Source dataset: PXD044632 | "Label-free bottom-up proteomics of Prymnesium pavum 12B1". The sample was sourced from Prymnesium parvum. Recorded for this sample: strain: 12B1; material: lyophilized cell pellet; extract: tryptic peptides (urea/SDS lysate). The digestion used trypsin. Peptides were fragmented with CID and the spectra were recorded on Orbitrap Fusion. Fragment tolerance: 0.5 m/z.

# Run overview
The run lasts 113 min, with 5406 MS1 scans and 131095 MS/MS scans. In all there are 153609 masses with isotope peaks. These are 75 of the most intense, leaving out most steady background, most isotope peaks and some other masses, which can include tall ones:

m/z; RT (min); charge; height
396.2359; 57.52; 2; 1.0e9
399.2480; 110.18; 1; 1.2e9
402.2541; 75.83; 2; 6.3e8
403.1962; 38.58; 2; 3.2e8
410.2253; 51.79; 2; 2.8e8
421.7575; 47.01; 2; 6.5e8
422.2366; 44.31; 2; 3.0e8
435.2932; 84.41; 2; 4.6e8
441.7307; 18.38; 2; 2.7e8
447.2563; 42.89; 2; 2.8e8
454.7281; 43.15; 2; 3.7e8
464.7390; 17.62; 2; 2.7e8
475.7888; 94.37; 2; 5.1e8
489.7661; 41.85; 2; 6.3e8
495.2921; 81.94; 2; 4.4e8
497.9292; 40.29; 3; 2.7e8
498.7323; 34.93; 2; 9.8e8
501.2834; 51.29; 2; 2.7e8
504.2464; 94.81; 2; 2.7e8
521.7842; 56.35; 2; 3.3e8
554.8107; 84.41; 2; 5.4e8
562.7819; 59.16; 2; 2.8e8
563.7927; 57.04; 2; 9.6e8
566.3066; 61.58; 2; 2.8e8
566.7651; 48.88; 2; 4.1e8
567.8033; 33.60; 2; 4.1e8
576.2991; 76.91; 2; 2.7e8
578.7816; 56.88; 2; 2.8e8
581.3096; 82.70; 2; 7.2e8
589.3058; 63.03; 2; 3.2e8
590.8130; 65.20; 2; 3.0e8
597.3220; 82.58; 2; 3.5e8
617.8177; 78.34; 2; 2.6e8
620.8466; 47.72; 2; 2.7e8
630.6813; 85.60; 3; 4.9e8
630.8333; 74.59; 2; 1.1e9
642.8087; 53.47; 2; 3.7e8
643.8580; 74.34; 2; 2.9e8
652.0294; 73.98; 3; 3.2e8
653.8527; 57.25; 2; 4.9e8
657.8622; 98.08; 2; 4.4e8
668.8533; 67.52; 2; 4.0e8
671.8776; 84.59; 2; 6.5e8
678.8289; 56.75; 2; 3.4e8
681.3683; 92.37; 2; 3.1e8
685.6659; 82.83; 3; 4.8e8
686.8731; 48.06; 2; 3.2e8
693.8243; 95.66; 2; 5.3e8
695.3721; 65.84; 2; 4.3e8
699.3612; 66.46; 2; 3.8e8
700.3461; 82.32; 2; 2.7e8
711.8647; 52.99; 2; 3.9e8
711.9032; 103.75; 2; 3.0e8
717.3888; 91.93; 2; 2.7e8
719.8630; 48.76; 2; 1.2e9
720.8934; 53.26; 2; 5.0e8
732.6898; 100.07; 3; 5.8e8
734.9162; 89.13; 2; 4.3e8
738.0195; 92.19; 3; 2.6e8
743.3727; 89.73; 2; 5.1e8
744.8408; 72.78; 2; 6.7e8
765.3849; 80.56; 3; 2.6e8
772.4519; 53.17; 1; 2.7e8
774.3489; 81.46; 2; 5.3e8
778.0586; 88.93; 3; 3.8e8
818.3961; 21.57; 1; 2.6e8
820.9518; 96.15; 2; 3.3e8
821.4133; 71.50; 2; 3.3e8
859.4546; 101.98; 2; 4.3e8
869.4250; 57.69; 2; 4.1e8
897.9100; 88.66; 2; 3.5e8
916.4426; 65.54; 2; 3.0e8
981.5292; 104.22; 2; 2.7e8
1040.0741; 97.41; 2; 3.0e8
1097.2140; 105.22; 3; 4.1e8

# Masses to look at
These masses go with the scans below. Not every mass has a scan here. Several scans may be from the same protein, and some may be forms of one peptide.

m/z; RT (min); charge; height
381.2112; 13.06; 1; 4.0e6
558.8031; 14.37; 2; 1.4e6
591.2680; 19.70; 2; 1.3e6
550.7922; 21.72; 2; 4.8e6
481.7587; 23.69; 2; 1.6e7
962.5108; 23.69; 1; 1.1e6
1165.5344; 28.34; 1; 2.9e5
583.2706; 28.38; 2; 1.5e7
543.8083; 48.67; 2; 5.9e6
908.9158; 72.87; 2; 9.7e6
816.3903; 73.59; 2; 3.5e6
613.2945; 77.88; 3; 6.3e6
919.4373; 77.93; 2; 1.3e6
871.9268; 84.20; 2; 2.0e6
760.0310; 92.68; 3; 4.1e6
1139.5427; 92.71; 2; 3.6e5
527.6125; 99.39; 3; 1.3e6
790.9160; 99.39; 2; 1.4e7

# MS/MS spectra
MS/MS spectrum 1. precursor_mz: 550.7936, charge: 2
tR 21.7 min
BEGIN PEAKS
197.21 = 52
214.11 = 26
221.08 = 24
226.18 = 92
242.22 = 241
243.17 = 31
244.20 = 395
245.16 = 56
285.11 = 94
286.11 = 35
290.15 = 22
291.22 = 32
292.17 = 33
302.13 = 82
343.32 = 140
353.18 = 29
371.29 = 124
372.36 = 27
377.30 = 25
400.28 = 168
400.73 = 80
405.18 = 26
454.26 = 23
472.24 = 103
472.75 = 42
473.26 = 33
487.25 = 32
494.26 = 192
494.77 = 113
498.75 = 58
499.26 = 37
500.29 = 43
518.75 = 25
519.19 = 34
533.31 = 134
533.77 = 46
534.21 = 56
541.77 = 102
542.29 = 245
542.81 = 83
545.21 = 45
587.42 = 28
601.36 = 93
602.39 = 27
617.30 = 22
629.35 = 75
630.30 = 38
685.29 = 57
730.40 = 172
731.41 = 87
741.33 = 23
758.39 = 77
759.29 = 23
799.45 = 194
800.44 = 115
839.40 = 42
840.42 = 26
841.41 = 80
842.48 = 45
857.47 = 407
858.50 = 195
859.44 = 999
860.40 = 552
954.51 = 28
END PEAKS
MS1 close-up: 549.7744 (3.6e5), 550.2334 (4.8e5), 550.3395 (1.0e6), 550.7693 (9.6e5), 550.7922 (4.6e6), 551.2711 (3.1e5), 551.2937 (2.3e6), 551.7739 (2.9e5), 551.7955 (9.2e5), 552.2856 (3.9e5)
Top hit: LKEEEEVPK, secure
Identified fragments: 859.44 -> y(7) | 860.40 -> y(7) M+1 | 857.47 -> b(7) | 244.20 -> y(2) | 242.22 -> b(2) | 858.50 -> b(7) M+1 | 494.26 -> y(8)++ | 730.40 -> y(6) | 343.32 -> y(3) or a(3) | 371.29 -> b(3) | 472.24 -> y(4) | 541.77 -> prec-H2O++ | 601.36 -> y(5) | 226.18 -> y(2)-H2O | 731.41 -> y(6) M+1 | 841.41 -> y(7)-H2O | 758.39 -> b(6) | 629.35 -> b(5) | 500.29 -> b(4) | 839.40 -> b(7)-H2O | 630.30 -> b(5) M+1 | 353.18 -> b(3)-H2O | 954.51 -> b(8) | 372.36 -> b(3) M+1 | 602.39 -> y(5) M+1 | 454.26 -> y(4)-H2O | 759.29 -> b(6) M+1 | 741.33 -> b(6)-NH3

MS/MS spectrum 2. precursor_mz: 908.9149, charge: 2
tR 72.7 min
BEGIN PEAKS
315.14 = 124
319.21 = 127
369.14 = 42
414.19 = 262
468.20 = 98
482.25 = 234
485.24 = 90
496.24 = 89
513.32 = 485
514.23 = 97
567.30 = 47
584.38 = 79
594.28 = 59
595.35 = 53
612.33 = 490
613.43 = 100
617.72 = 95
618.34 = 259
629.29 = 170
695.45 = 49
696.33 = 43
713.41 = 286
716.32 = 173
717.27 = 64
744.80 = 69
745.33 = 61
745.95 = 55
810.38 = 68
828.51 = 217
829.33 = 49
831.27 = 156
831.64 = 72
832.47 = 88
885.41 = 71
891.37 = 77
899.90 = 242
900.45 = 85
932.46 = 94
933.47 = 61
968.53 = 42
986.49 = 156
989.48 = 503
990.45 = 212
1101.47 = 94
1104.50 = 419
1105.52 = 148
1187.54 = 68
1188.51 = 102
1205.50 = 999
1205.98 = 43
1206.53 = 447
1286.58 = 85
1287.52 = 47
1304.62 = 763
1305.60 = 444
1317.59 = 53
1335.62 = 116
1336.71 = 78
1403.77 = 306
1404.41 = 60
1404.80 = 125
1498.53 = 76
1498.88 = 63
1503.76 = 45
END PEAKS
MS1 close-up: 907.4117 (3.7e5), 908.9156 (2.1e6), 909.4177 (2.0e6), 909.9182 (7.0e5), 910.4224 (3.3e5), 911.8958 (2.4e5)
Top hit: GEQVVVTDGTDSFYGSR, secure
Identified fragments: 1205.50 -> y(11) | 1304.62 -> y(12) | 989.48 -> y(9) | 612.33 -> b(6) | 513.32 -> b(5) | 1305.60 -> y(12) M+1 | 1104.50 -> y(10) | 1403.77 -> y(13) | 713.41 -> b(7) | 414.19 -> b(4) | 899.90 -> prec-H2O++ | 482.25 -> y(4) | 828.51 -> b(8) | 990.45 -> y(9) M+1 | 716.32 -> y(6) | 629.29 -> y(5) | 831.27 -> y(7) | 986.49 -> b(10) | 1105.52 -> y(10) M+1 | 319.21 -> y(3) | 315.14 -> b(3) | 1335.62 -> b(13) | 1188.51 -> b(12) | 613.43 -> b(6) M+1 | 514.23 -> b(5) M+1 | 1101.47 -> b(11) | 932.46 -> y(8) | 485.24 -> a(5) | 496.24 -> b(5)-NH3 | 1286.58 -> y(12)-H2O | 584.38 -> a(6) | 1336.71 -> b(13) M+1 | 885.41 -> b(9) | 1187.54 -> y(11)-H2O | 810.38 -> b(8)-H2O | 717.27 -> y(6) M+1 | 1498.88 -> b(14) | 933.47 -> y(8) M+1 | 1317.59 -> b(13)-H2O | 829.33 -> b(8) M+1 | 695.45 -> b(7)-H2O | 968.53 -> b(10)-H2O

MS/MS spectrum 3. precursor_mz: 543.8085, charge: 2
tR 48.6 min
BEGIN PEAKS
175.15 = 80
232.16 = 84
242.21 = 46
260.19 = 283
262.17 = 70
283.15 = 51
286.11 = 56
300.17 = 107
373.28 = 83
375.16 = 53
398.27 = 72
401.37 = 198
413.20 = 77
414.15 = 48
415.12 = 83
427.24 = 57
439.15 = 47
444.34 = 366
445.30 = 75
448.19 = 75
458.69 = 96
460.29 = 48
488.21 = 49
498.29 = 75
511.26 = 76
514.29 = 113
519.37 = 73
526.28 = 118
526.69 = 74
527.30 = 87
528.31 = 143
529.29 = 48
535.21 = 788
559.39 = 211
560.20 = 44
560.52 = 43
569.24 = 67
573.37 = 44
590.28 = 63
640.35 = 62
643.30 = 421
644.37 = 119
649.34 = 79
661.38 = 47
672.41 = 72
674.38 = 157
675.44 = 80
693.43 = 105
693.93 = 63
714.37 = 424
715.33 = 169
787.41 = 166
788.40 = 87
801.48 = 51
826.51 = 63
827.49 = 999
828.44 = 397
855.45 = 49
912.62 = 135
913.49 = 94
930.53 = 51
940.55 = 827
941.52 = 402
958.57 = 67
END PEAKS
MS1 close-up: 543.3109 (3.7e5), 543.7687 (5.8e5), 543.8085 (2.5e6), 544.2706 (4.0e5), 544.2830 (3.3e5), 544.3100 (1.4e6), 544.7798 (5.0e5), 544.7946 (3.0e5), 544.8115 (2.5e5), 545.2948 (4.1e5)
Top hit: REEVEALLK, secure
Identified fragments: 827.49 -> b(7) | 940.55 -> b(8) | 535.21 -> prec-H2O++ | 714.37 -> b(6) | 643.30 -> b(5) | 941.52 -> b(8) M+1 | 828.44 -> b(7) M+1 | 444.34 -> y(4) | 260.19 -> y(2) | 401.37 -> y(7)++ | 715.33 -> b(6) M+1 | 912.62 -> y(8)-H2O or a(8) | 644.37 -> b(5) M+1 | 514.29 -> b(4) | 415.12 -> b(3) | 373.28 -> y(3) | 445.30 -> y(4) M+1 | 398.27 -> b(3)-NH3 | 672.41 -> y(6) | 427.24 -> y(4)-NH3 | 286.11 -> b(2) | 930.53 -> y(8) | 801.48 -> y(7) | 242.21 -> y(2)-H2O | 573.37 -> y(5)

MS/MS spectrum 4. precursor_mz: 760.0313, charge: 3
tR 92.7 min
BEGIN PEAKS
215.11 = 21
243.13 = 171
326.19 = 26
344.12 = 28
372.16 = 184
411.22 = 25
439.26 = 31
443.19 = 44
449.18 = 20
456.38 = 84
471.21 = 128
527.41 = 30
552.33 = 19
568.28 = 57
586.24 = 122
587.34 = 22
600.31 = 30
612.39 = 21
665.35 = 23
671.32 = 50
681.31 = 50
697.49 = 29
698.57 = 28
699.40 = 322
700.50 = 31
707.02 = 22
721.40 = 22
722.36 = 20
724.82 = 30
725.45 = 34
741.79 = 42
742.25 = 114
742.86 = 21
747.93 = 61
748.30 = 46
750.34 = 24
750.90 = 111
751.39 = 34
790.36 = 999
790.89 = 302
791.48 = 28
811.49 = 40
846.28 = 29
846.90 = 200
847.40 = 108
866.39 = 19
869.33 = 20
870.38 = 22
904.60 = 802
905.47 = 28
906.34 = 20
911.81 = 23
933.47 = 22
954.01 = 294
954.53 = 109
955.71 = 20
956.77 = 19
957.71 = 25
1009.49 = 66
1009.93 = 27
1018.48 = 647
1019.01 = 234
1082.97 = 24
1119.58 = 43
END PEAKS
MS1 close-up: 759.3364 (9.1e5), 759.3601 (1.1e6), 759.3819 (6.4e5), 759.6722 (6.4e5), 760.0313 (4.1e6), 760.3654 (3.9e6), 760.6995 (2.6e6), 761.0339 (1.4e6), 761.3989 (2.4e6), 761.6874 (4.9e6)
Top hit: LEEVDIPTC[Carbamidomethyl]EEVAKEDVFR, probable
Identified fragments: 790.36 -> y(13)++ | 904.60 -> y(15)++ | 1018.48 -> y(17)++ | 699.40 -> b(6) | 954.01 -> y(16)++ | 846.90 -> y(14)++ | 372.16 -> b(3) | 243.13 -> b(2) | 471.21 -> b(4) | 586.24 -> b(5) | 742.25 -> y(12)++ | 568.28 -> b(5)-H2O | 671.32 -> a(6) | 681.31 -> b(6)-H2O | 443.19 -> a(4) | 700.50 -> b(6) M+1 | 344.12 -> a(3) | 1082.97 -> y(18)++ | 665.35 -> y(5) | 587.34 -> b(5) M+1 | 215.11 -> a(2)

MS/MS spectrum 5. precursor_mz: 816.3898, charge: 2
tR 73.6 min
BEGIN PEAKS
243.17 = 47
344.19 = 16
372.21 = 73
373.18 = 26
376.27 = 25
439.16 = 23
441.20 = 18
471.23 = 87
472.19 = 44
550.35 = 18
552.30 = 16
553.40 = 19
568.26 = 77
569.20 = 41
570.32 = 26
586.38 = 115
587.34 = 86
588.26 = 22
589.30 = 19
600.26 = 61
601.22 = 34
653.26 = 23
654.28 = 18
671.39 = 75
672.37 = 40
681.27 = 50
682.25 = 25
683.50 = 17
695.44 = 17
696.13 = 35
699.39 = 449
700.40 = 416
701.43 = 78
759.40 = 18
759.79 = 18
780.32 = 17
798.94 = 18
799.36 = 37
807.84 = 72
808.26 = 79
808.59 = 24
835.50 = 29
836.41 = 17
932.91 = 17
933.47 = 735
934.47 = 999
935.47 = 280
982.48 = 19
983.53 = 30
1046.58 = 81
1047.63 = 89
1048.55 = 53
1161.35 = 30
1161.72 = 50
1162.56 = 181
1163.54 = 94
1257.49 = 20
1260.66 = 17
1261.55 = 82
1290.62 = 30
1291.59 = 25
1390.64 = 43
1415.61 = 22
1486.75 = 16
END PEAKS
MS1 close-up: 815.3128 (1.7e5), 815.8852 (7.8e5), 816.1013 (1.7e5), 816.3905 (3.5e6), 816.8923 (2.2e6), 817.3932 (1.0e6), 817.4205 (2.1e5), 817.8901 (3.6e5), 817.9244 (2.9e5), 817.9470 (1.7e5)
Relative to scan 4, this peptide measures about 646.31 Da lighter. Recurring here: that scan's b(2), b(3), b(4), b(5) and b(6).
Top hit: LEEVDIPTC[Carbamidomethyl]EEVAK, secure
Identified fragments: 933.47 -> y(8) | 699.39 -> b(6) | 586.38 -> b(5) | 471.23 -> b(4) | 1046.58 -> y(9) | 568.26 -> b(5)-H2O | 671.39 -> a(6) | 372.21 -> b(3) | 681.27 -> b(6)-H2O | 1161.72 -> y(10) | 243.17 -> b(2) | 373.18 -> b(3) M+1 | 682.25 -> b(6)-H2O M+1 | 344.19 -> a(3)

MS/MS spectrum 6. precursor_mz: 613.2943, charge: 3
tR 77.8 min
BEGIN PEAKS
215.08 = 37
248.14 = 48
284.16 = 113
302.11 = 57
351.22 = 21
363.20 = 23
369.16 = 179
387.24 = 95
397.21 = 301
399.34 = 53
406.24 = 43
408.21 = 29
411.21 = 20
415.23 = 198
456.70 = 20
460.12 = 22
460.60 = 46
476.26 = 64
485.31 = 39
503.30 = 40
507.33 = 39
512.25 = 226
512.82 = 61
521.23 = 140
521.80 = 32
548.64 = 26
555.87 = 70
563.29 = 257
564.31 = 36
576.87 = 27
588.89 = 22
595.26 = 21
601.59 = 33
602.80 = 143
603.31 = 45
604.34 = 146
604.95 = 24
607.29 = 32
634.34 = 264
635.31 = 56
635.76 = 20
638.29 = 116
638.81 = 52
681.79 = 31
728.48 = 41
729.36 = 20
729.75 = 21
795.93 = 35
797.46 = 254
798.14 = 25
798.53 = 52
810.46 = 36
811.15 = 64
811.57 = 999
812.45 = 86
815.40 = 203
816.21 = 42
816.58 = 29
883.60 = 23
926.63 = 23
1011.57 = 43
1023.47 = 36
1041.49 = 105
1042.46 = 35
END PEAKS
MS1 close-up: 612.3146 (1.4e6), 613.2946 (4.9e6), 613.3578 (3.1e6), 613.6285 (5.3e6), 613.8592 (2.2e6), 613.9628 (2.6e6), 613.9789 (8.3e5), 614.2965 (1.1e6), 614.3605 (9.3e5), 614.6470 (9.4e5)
Top hit: AFVHLC[Carbamidomethyl]SPEYASLDTK, secure
Identified fragments: 634.34 -> y(6) | 563.29 -> y(5) | 797.46 -> y(7) | 512.25 -> y(9)++ or b(9)-H2O++ | 815.40 -> b(7) | 602.80 -> b(10)++ | 521.23 -> b(9)++ | 638.29 -> b(11)++ | 1041.49 -> b(9) | 555.87 -> y(10)++ | 476.26 -> y(4) | 635.31 -> y(6) M+1 | 248.14 -> y(2) | 816.21 -> b(7) M+1 | 728.48 -> b(6) | 810.46 -> y(14)++ | 564.31 -> y(5) M+1 | 795.93 -> b(14)++ | 1042.46 -> b(9) M+1 | 681.79 -> b(12)++ | 408.21 -> b(7)++ | 363.20 -> y(3) | 456.70 -> b(8)++ | 635.76 -> y(11)++ | 729.36 -> b(6) M+1

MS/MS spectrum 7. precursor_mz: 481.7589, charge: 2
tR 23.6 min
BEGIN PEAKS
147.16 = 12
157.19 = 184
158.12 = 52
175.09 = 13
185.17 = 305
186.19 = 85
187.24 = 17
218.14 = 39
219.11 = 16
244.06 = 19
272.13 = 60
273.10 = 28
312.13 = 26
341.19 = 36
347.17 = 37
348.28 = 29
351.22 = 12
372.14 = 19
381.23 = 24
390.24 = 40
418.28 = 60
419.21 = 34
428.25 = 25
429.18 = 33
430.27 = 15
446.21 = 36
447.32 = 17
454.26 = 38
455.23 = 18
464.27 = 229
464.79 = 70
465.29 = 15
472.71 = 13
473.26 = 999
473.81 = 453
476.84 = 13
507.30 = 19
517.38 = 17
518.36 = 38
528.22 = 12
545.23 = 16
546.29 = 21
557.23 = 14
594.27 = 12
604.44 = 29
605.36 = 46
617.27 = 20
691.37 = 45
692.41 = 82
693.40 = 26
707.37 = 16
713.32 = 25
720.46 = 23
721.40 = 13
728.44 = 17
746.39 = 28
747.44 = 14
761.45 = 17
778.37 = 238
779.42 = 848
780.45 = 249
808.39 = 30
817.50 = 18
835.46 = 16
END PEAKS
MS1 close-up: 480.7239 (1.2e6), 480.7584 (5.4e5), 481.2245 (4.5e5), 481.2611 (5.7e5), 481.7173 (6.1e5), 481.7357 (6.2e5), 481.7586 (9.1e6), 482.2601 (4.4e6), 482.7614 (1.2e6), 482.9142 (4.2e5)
Top hit: ALSSSVAEAK, secure
Identified fragments: 185.17 -> b(2) | 778.37 -> y(8) | 157.19 -> a(2) | 272.13 -> b(3) | 418.28 -> y(4) | 691.37 -> y(7) | 218.14 -> y(2) | 347.17 -> y(3) | 446.21 -> b(5) | 341.19 -> b(4)-H2O | 604.44 -> y(6) | 428.25 -> b(5)-H2O

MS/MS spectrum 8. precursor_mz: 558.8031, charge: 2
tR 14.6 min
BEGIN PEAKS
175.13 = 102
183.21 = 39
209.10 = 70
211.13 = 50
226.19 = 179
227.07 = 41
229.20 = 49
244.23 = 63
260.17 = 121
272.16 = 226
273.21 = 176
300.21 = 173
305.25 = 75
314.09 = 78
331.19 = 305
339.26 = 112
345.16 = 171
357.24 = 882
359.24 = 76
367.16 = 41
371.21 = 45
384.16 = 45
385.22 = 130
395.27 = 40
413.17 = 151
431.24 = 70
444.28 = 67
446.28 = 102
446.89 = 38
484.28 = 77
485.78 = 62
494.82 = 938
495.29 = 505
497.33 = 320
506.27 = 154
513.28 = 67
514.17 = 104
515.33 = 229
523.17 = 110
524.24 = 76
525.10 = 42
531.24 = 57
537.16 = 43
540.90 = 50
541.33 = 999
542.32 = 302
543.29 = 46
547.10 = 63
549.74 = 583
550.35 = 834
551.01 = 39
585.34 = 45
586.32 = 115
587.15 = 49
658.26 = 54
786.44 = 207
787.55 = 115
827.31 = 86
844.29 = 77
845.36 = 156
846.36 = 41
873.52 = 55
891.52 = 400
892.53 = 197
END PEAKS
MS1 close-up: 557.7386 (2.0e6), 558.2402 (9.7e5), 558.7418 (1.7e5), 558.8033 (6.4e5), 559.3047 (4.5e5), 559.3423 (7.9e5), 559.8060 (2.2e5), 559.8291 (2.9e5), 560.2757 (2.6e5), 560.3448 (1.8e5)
Top hit: KPPGPPPDSPK, secure
Identified fragments: 494.82 -> y(10)++ | 549.74 -> prec-H2O++ | 891.52 -> y(9) | 331.19 -> y(3) | 272.16 -> y(5)++ | 786.44 -> b(8) | 892.53 -> y(9) M+1 | 226.19 -> b(2) | 787.55 -> b(8) M+1 | 446.28 -> y(4) | 305.25 -> b(3)-H2O | 209.10 -> b(2)-NH3 | 244.23 -> y(2)

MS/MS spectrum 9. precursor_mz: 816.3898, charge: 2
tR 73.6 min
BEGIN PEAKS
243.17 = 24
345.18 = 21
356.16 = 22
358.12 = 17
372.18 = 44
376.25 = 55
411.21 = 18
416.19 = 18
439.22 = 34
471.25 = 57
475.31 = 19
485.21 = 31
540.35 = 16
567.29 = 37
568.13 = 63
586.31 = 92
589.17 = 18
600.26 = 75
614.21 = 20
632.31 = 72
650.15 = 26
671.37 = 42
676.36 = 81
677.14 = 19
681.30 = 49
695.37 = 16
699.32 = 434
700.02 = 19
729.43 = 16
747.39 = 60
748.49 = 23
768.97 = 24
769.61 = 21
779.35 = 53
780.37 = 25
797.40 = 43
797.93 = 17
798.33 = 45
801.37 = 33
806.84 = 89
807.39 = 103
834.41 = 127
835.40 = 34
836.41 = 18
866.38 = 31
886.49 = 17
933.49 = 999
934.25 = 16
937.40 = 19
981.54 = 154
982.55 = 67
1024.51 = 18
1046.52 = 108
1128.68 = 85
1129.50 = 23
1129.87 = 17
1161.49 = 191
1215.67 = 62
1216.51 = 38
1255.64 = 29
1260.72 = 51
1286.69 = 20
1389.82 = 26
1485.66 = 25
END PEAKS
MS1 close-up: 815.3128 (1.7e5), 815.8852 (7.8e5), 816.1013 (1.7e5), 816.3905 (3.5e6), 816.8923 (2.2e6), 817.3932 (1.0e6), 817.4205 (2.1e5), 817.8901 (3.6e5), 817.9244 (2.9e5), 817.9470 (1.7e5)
Same precursor as scan 5 and at about the same time. Shared peaks include scan 5's b(2), b(3), b(4), b(5), b(6), y(8), y(9) and y(10).
Top hit: LEEVDIPTC[Carbamidomethyl]EEVAK, secure
Identified fragments: 933.49 -> y(8) | 699.32 -> b(6) | 1161.49 -> y(10) | 1046.52 -> y(9) | 807.39 -> prec-H2O++ | 586.31 -> b(5) | 568.13 -> b(5)-H2O | 471.25 -> b(4) | 779.35 -> b(7)-NH3 | 1260.72 -> y(11) | 681.30 -> b(6)-H2O | 372.18 -> b(3) | 671.37 -> a(6) | 1485.66 -> b(13) | 780.37 -> b(7)-NH3 M+1 | 243.17 -> b(2)

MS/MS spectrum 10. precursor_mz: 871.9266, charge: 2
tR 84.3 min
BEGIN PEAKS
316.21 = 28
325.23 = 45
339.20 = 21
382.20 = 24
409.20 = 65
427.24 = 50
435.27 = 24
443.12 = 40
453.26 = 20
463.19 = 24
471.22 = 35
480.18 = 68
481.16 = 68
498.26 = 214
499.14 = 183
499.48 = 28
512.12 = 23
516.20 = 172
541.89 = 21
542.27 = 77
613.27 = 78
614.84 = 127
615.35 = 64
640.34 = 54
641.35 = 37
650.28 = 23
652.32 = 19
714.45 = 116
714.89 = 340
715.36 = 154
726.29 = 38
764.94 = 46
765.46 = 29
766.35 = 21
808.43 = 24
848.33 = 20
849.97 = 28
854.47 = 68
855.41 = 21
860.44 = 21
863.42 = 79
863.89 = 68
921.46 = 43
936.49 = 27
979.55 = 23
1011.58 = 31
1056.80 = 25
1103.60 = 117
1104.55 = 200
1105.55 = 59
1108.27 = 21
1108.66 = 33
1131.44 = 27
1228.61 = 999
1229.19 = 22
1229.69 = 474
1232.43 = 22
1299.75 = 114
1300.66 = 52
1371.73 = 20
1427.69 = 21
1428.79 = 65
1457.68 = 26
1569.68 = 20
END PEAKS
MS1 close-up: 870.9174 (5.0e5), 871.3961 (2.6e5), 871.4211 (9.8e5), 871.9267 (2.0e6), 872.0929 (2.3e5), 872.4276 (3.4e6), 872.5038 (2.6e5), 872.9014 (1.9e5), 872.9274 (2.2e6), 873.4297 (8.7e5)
Top hit: no reliable match

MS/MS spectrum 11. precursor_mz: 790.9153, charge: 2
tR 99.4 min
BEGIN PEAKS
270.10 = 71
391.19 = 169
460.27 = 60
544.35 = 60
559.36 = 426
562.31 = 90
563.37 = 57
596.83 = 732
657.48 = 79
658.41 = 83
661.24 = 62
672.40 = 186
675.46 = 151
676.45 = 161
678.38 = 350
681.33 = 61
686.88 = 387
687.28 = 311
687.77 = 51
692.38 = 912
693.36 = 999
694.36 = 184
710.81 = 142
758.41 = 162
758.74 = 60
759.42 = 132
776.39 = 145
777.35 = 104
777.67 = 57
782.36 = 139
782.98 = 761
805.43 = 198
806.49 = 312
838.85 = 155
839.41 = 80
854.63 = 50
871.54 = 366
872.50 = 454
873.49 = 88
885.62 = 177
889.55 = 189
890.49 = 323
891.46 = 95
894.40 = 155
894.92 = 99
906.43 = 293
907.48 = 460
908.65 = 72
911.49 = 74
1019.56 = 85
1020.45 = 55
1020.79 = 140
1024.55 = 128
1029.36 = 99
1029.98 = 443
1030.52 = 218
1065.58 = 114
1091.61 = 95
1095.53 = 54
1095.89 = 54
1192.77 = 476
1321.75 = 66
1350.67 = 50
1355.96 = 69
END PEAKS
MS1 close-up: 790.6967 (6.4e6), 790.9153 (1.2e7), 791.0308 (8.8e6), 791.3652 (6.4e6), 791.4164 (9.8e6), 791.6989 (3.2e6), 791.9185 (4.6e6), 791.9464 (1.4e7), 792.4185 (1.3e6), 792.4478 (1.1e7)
Top hit: FITEALTLPEAYGR, probable
Identified fragments: 692.38 -> y(6) | 871.54 -> b(8)-H2O | 906.43 -> y(8) | 805.43 -> y(7) | 889.55 -> b(8) | 758.41 -> b(7)-H2O | 675.46 -> b(6) | 776.39 -> b(7) | 562.31 -> b(5) | 1019.56 -> y(9) | 657.48 -> b(6)-H2O | 1321.75 -> a(12) | 544.35 -> b(5)-H2O | 1020.45 -> y(9) M+1

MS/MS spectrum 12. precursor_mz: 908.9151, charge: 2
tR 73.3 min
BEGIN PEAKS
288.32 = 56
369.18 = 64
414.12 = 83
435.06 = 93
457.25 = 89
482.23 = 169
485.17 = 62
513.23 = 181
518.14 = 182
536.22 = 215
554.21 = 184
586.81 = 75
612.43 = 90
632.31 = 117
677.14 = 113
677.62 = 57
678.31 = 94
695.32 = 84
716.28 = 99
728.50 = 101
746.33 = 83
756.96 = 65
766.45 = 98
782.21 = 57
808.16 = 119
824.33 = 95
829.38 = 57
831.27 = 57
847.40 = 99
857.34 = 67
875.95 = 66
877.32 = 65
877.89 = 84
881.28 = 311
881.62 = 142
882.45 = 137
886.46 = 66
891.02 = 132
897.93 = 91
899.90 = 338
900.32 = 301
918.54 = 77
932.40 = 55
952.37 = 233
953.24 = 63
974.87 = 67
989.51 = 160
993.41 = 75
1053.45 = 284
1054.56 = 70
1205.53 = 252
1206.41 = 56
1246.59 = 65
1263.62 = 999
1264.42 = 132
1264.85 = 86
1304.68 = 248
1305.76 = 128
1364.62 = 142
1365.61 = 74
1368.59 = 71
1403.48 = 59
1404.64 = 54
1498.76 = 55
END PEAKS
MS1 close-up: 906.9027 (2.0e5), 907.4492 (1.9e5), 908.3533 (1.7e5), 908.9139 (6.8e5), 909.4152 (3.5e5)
The same precursor as scan 2. Shared peaks include scan 2's y(4), y(6), y(7), y(8), y(9), y(11), y(12) and y(13).
Top hit: GEQVVVTDGTDSFYGSR, secure
Identified fragments: 899.90 -> prec-H2O++ | 1205.53 -> y(11) | 1304.68 -> y(12) | 513.23 -> b(5) | 482.23 -> y(4) | 989.51 -> y(9) | 1305.76 -> y(12) M+1 | 716.28 -> y(6) | 612.43 -> b(6) | 695.32 -> b(7)-H2O | 414.12 -> b(4) | 485.17 -> a(5) | 1403.48 -> y(13) | 831.27 -> y(7) | 1206.41 -> y(11) M+1 | 932.40 -> y(8) | 1498.76 -> b(14) | 1404.64 -> y(13) M+1

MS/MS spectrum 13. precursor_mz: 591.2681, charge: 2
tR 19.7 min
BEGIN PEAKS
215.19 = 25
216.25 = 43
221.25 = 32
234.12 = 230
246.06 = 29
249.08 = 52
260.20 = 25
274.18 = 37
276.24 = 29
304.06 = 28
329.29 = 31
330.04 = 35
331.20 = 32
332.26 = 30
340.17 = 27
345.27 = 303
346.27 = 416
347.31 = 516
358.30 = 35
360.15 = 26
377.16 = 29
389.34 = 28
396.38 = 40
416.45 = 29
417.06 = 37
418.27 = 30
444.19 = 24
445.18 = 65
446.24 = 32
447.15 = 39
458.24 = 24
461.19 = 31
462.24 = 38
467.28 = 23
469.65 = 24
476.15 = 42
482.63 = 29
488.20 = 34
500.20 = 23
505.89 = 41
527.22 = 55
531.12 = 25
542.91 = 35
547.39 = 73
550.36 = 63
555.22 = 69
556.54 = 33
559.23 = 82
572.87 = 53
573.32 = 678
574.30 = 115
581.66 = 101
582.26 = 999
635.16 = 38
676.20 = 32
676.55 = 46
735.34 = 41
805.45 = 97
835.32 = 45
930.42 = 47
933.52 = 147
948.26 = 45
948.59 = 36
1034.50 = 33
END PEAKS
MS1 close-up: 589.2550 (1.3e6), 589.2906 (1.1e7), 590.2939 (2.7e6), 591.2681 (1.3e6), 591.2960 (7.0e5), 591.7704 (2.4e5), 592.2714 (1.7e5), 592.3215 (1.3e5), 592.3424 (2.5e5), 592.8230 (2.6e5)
Top hit: M[Oxidation]TQEEEAISK, secure
Identified fragments: 582.26 -> prec-H2O++ | 347.31 -> y(3) | 234.12 -> y(2) | 933.52 -> y(8) | 805.45 -> y(7) | 547.39 -> y(5) | 249.08 -> b(2) | 930.42 -> b(8)-H2O | 835.32 -> b(7) | 216.25 -> y(2)-H2O | 948.59 -> b(8) | 488.20 -> b(4)-H2O | 1034.50 -> y(9) | 329.29 -> y(3)-H2O | 377.16 -> b(3) | 360.15 -> b(3)-NH3 | 467.28 -> y(8)++

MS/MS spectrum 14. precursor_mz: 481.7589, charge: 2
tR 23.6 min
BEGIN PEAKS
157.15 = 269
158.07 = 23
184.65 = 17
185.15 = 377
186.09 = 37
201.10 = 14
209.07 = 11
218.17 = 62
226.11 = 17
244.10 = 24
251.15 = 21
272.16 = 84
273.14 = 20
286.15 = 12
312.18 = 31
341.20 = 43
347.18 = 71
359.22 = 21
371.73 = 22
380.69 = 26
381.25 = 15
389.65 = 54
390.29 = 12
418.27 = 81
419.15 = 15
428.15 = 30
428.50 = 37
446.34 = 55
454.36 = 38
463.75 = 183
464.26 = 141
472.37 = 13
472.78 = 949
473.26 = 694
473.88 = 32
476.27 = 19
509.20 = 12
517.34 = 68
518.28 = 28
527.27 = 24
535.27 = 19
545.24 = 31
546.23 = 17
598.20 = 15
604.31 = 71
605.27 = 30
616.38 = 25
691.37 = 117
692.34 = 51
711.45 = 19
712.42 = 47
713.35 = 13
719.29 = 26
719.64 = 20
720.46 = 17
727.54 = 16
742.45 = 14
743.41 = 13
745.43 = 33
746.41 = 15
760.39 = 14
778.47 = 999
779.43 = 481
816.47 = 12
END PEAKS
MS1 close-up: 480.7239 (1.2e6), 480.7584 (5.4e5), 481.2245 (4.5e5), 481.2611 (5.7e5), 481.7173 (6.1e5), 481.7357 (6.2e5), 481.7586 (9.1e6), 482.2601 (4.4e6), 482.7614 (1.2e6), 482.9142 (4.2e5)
The same precursor as scan 7 and at about the same time. Shared peaks include that scan's b(2), b(3), y(2), y(3), y(4), y(6), y(7) and y(8).
Top hit: ALSSSVAEAK, secure
Identified fragments: 778.47 -> y(8) | 472.78 -> prec-H2O++ | 779.43 -> y(8) M+1 | 185.15 -> b(2) | 157.15 -> a(2) | 691.37 -> y(7) | 272.16 -> b(3) | 418.27 -> y(4) | 347.18 -> y(3) | 604.31 -> y(6) | 218.17 -> y(2) | 692.34 -> y(7) M+1 | 341.20 -> b(4)-H2O | 745.43 -> b(8) | 545.24 -> b(6) | 605.27 -> y(6) M+1 | 428.15 -> b(5)-H2O | 616.38 -> b(7) | 527.27 -> b(6)-H2O | 244.10 -> a(3) | 359.22 -> b(4) | 419.15 -> y(4) M+1 | 746.41 -> b(8) M+1

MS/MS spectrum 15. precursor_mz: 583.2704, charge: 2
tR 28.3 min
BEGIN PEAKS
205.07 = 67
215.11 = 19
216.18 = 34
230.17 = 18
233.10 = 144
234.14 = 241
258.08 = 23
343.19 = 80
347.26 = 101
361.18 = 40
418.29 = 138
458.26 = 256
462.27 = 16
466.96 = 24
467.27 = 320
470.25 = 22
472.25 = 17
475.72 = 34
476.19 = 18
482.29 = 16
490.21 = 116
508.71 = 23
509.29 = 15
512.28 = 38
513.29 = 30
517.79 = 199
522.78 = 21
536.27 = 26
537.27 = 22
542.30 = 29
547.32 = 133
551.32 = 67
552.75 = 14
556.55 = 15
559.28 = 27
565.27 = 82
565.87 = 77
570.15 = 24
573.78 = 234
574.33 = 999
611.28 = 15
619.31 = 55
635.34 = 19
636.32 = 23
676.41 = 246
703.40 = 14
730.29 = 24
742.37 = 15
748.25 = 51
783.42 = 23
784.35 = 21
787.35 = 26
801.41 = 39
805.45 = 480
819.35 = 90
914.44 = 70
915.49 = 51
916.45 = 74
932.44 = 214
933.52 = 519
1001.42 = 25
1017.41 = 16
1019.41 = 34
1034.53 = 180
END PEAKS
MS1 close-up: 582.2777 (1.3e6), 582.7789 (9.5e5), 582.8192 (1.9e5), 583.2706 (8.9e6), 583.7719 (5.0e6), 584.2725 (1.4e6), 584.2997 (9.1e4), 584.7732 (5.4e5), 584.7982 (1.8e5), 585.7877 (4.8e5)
Compared with scan 13, the neutral mass is about 16.00 Da lighter. Shared peaks include that scan's y(2), y(3), y(5), y(7), y(8), y(8)++ and y(9). Shifted by that mass: that scan's b(2) to 233.10, b(3) to 361.18, b(7) to 819.35, b(8) to 932.44.
Top hit: MTQEEEAISK, secure
Identified fragments: 574.33 -> prec-H2O++ | 933.52 -> y(8) | 805.45 -> y(7) | 467.27 -> y(8)++ | 458.26 -> y(8)-H2O++ | 676.41 -> y(6) | 234.14 -> y(2) | 932.44 -> b(8) | 517.79 -> y(9)++ | 1034.53 -> y(9) | 233.10 -> b(2) | 418.29 -> y(4) | 547.32 -> y(5) | 490.21 -> b(4) | 347.26 -> y(3) | 819.35 -> b(7) | 343.19 -> b(3)-H2O | 916.45 -> y(8)-NH3 | 914.44 -> b(8)-H2O | 205.07 -> a(2) | 619.31 -> b(5) | 748.25 -> b(6) | 361.18 -> b(3) | 801.41 -> b(7)-H2O | 216.18 -> y(2)-H2O | 1019.41 -> b(9) | 787.35 -> y(7)-H2O | 1001.42 -> b(9)-H2O | 730.29 -> b(6)-H2O | 215.11 -> b(2)-H2O | 472.25 -> b(4)-H2O

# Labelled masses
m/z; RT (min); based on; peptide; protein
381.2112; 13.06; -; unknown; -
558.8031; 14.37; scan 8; KPPGPPPDSPK; NmrA-like domain-containing protein (A0AB34JDD6)
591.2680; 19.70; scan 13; M[Oxidation]TQEEEAISK; NmrA-like domain-containing protein (A0AB34JDD6)
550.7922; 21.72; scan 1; LKEEEEVPK; NmrA-like domain-containing protein (A0AB34JDD6)
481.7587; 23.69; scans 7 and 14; ALSSSVAEAK; NmrA-like domain-containing protein (A0AB34JDD6)
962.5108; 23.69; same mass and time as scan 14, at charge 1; ALSSSVAEAK; NmrA-like domain-containing protein (A0AB34JDD6)
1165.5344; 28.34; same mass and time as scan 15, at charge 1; MTQEEEAISK; NmrA-like domain-containing protein (A0AB34JDD6)
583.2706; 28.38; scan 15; MTQEEEAISK; NmrA-like domain-containing protein (A0AB34JDD6)
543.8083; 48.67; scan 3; REEVEALLK; NmrA-like domain-containing protein (A0AB34JDD6)
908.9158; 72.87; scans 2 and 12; GEQVVVTDGTDSFYGSR; NmrA-like domain-containing protein (A0AB34JDD6)
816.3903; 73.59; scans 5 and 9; LEEVDIPTC[Carbamidomethyl]EEVAK; NmrA-like domain-containing protein (A0AB34JDD6)
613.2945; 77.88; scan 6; AFVHLC[Carbamidomethyl]SPEYASLDTK; NmrA-like domain-containing protein (A0AB34JDD6)
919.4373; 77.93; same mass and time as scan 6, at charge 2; AFVHLC[Carbamidomethyl]SPEYASLDTK; NmrA-like domain-containing protein (A0AB34JDD6)
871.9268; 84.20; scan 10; unknown; -
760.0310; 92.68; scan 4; LEEVDIPTC[Carbamidomethyl]EEVAKEDVFR; NmrA-like domain-containing protein (A0AB34JDD6)
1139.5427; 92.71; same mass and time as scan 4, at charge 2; LEEVDIPTC[Carbamidomethyl]EEVAKEDVFR; NmrA-like domain-containing protein (A0AB34JDD6)
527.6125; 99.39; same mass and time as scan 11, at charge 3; FITEALTLPEAYGR; NmrA-like domain-containing protein (A0AB34JDD6)
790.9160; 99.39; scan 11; FITEALTLPEAYGR; NmrA-like domain-containing protein (A0AB34JDD6)

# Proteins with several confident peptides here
- Scans 1, 2, 3, 4, 5, 6, 7, 8, 9, 11, 12, 13, 14 and 15: 10 peptides of NmrA-like domain-containing protein (AB1Y20_003022, A0AB34JDD6). These scans cover residues 67-83, 100-109, 168-183, 215-247, 271-279, 286-304 and 367-377 of its 390 residues.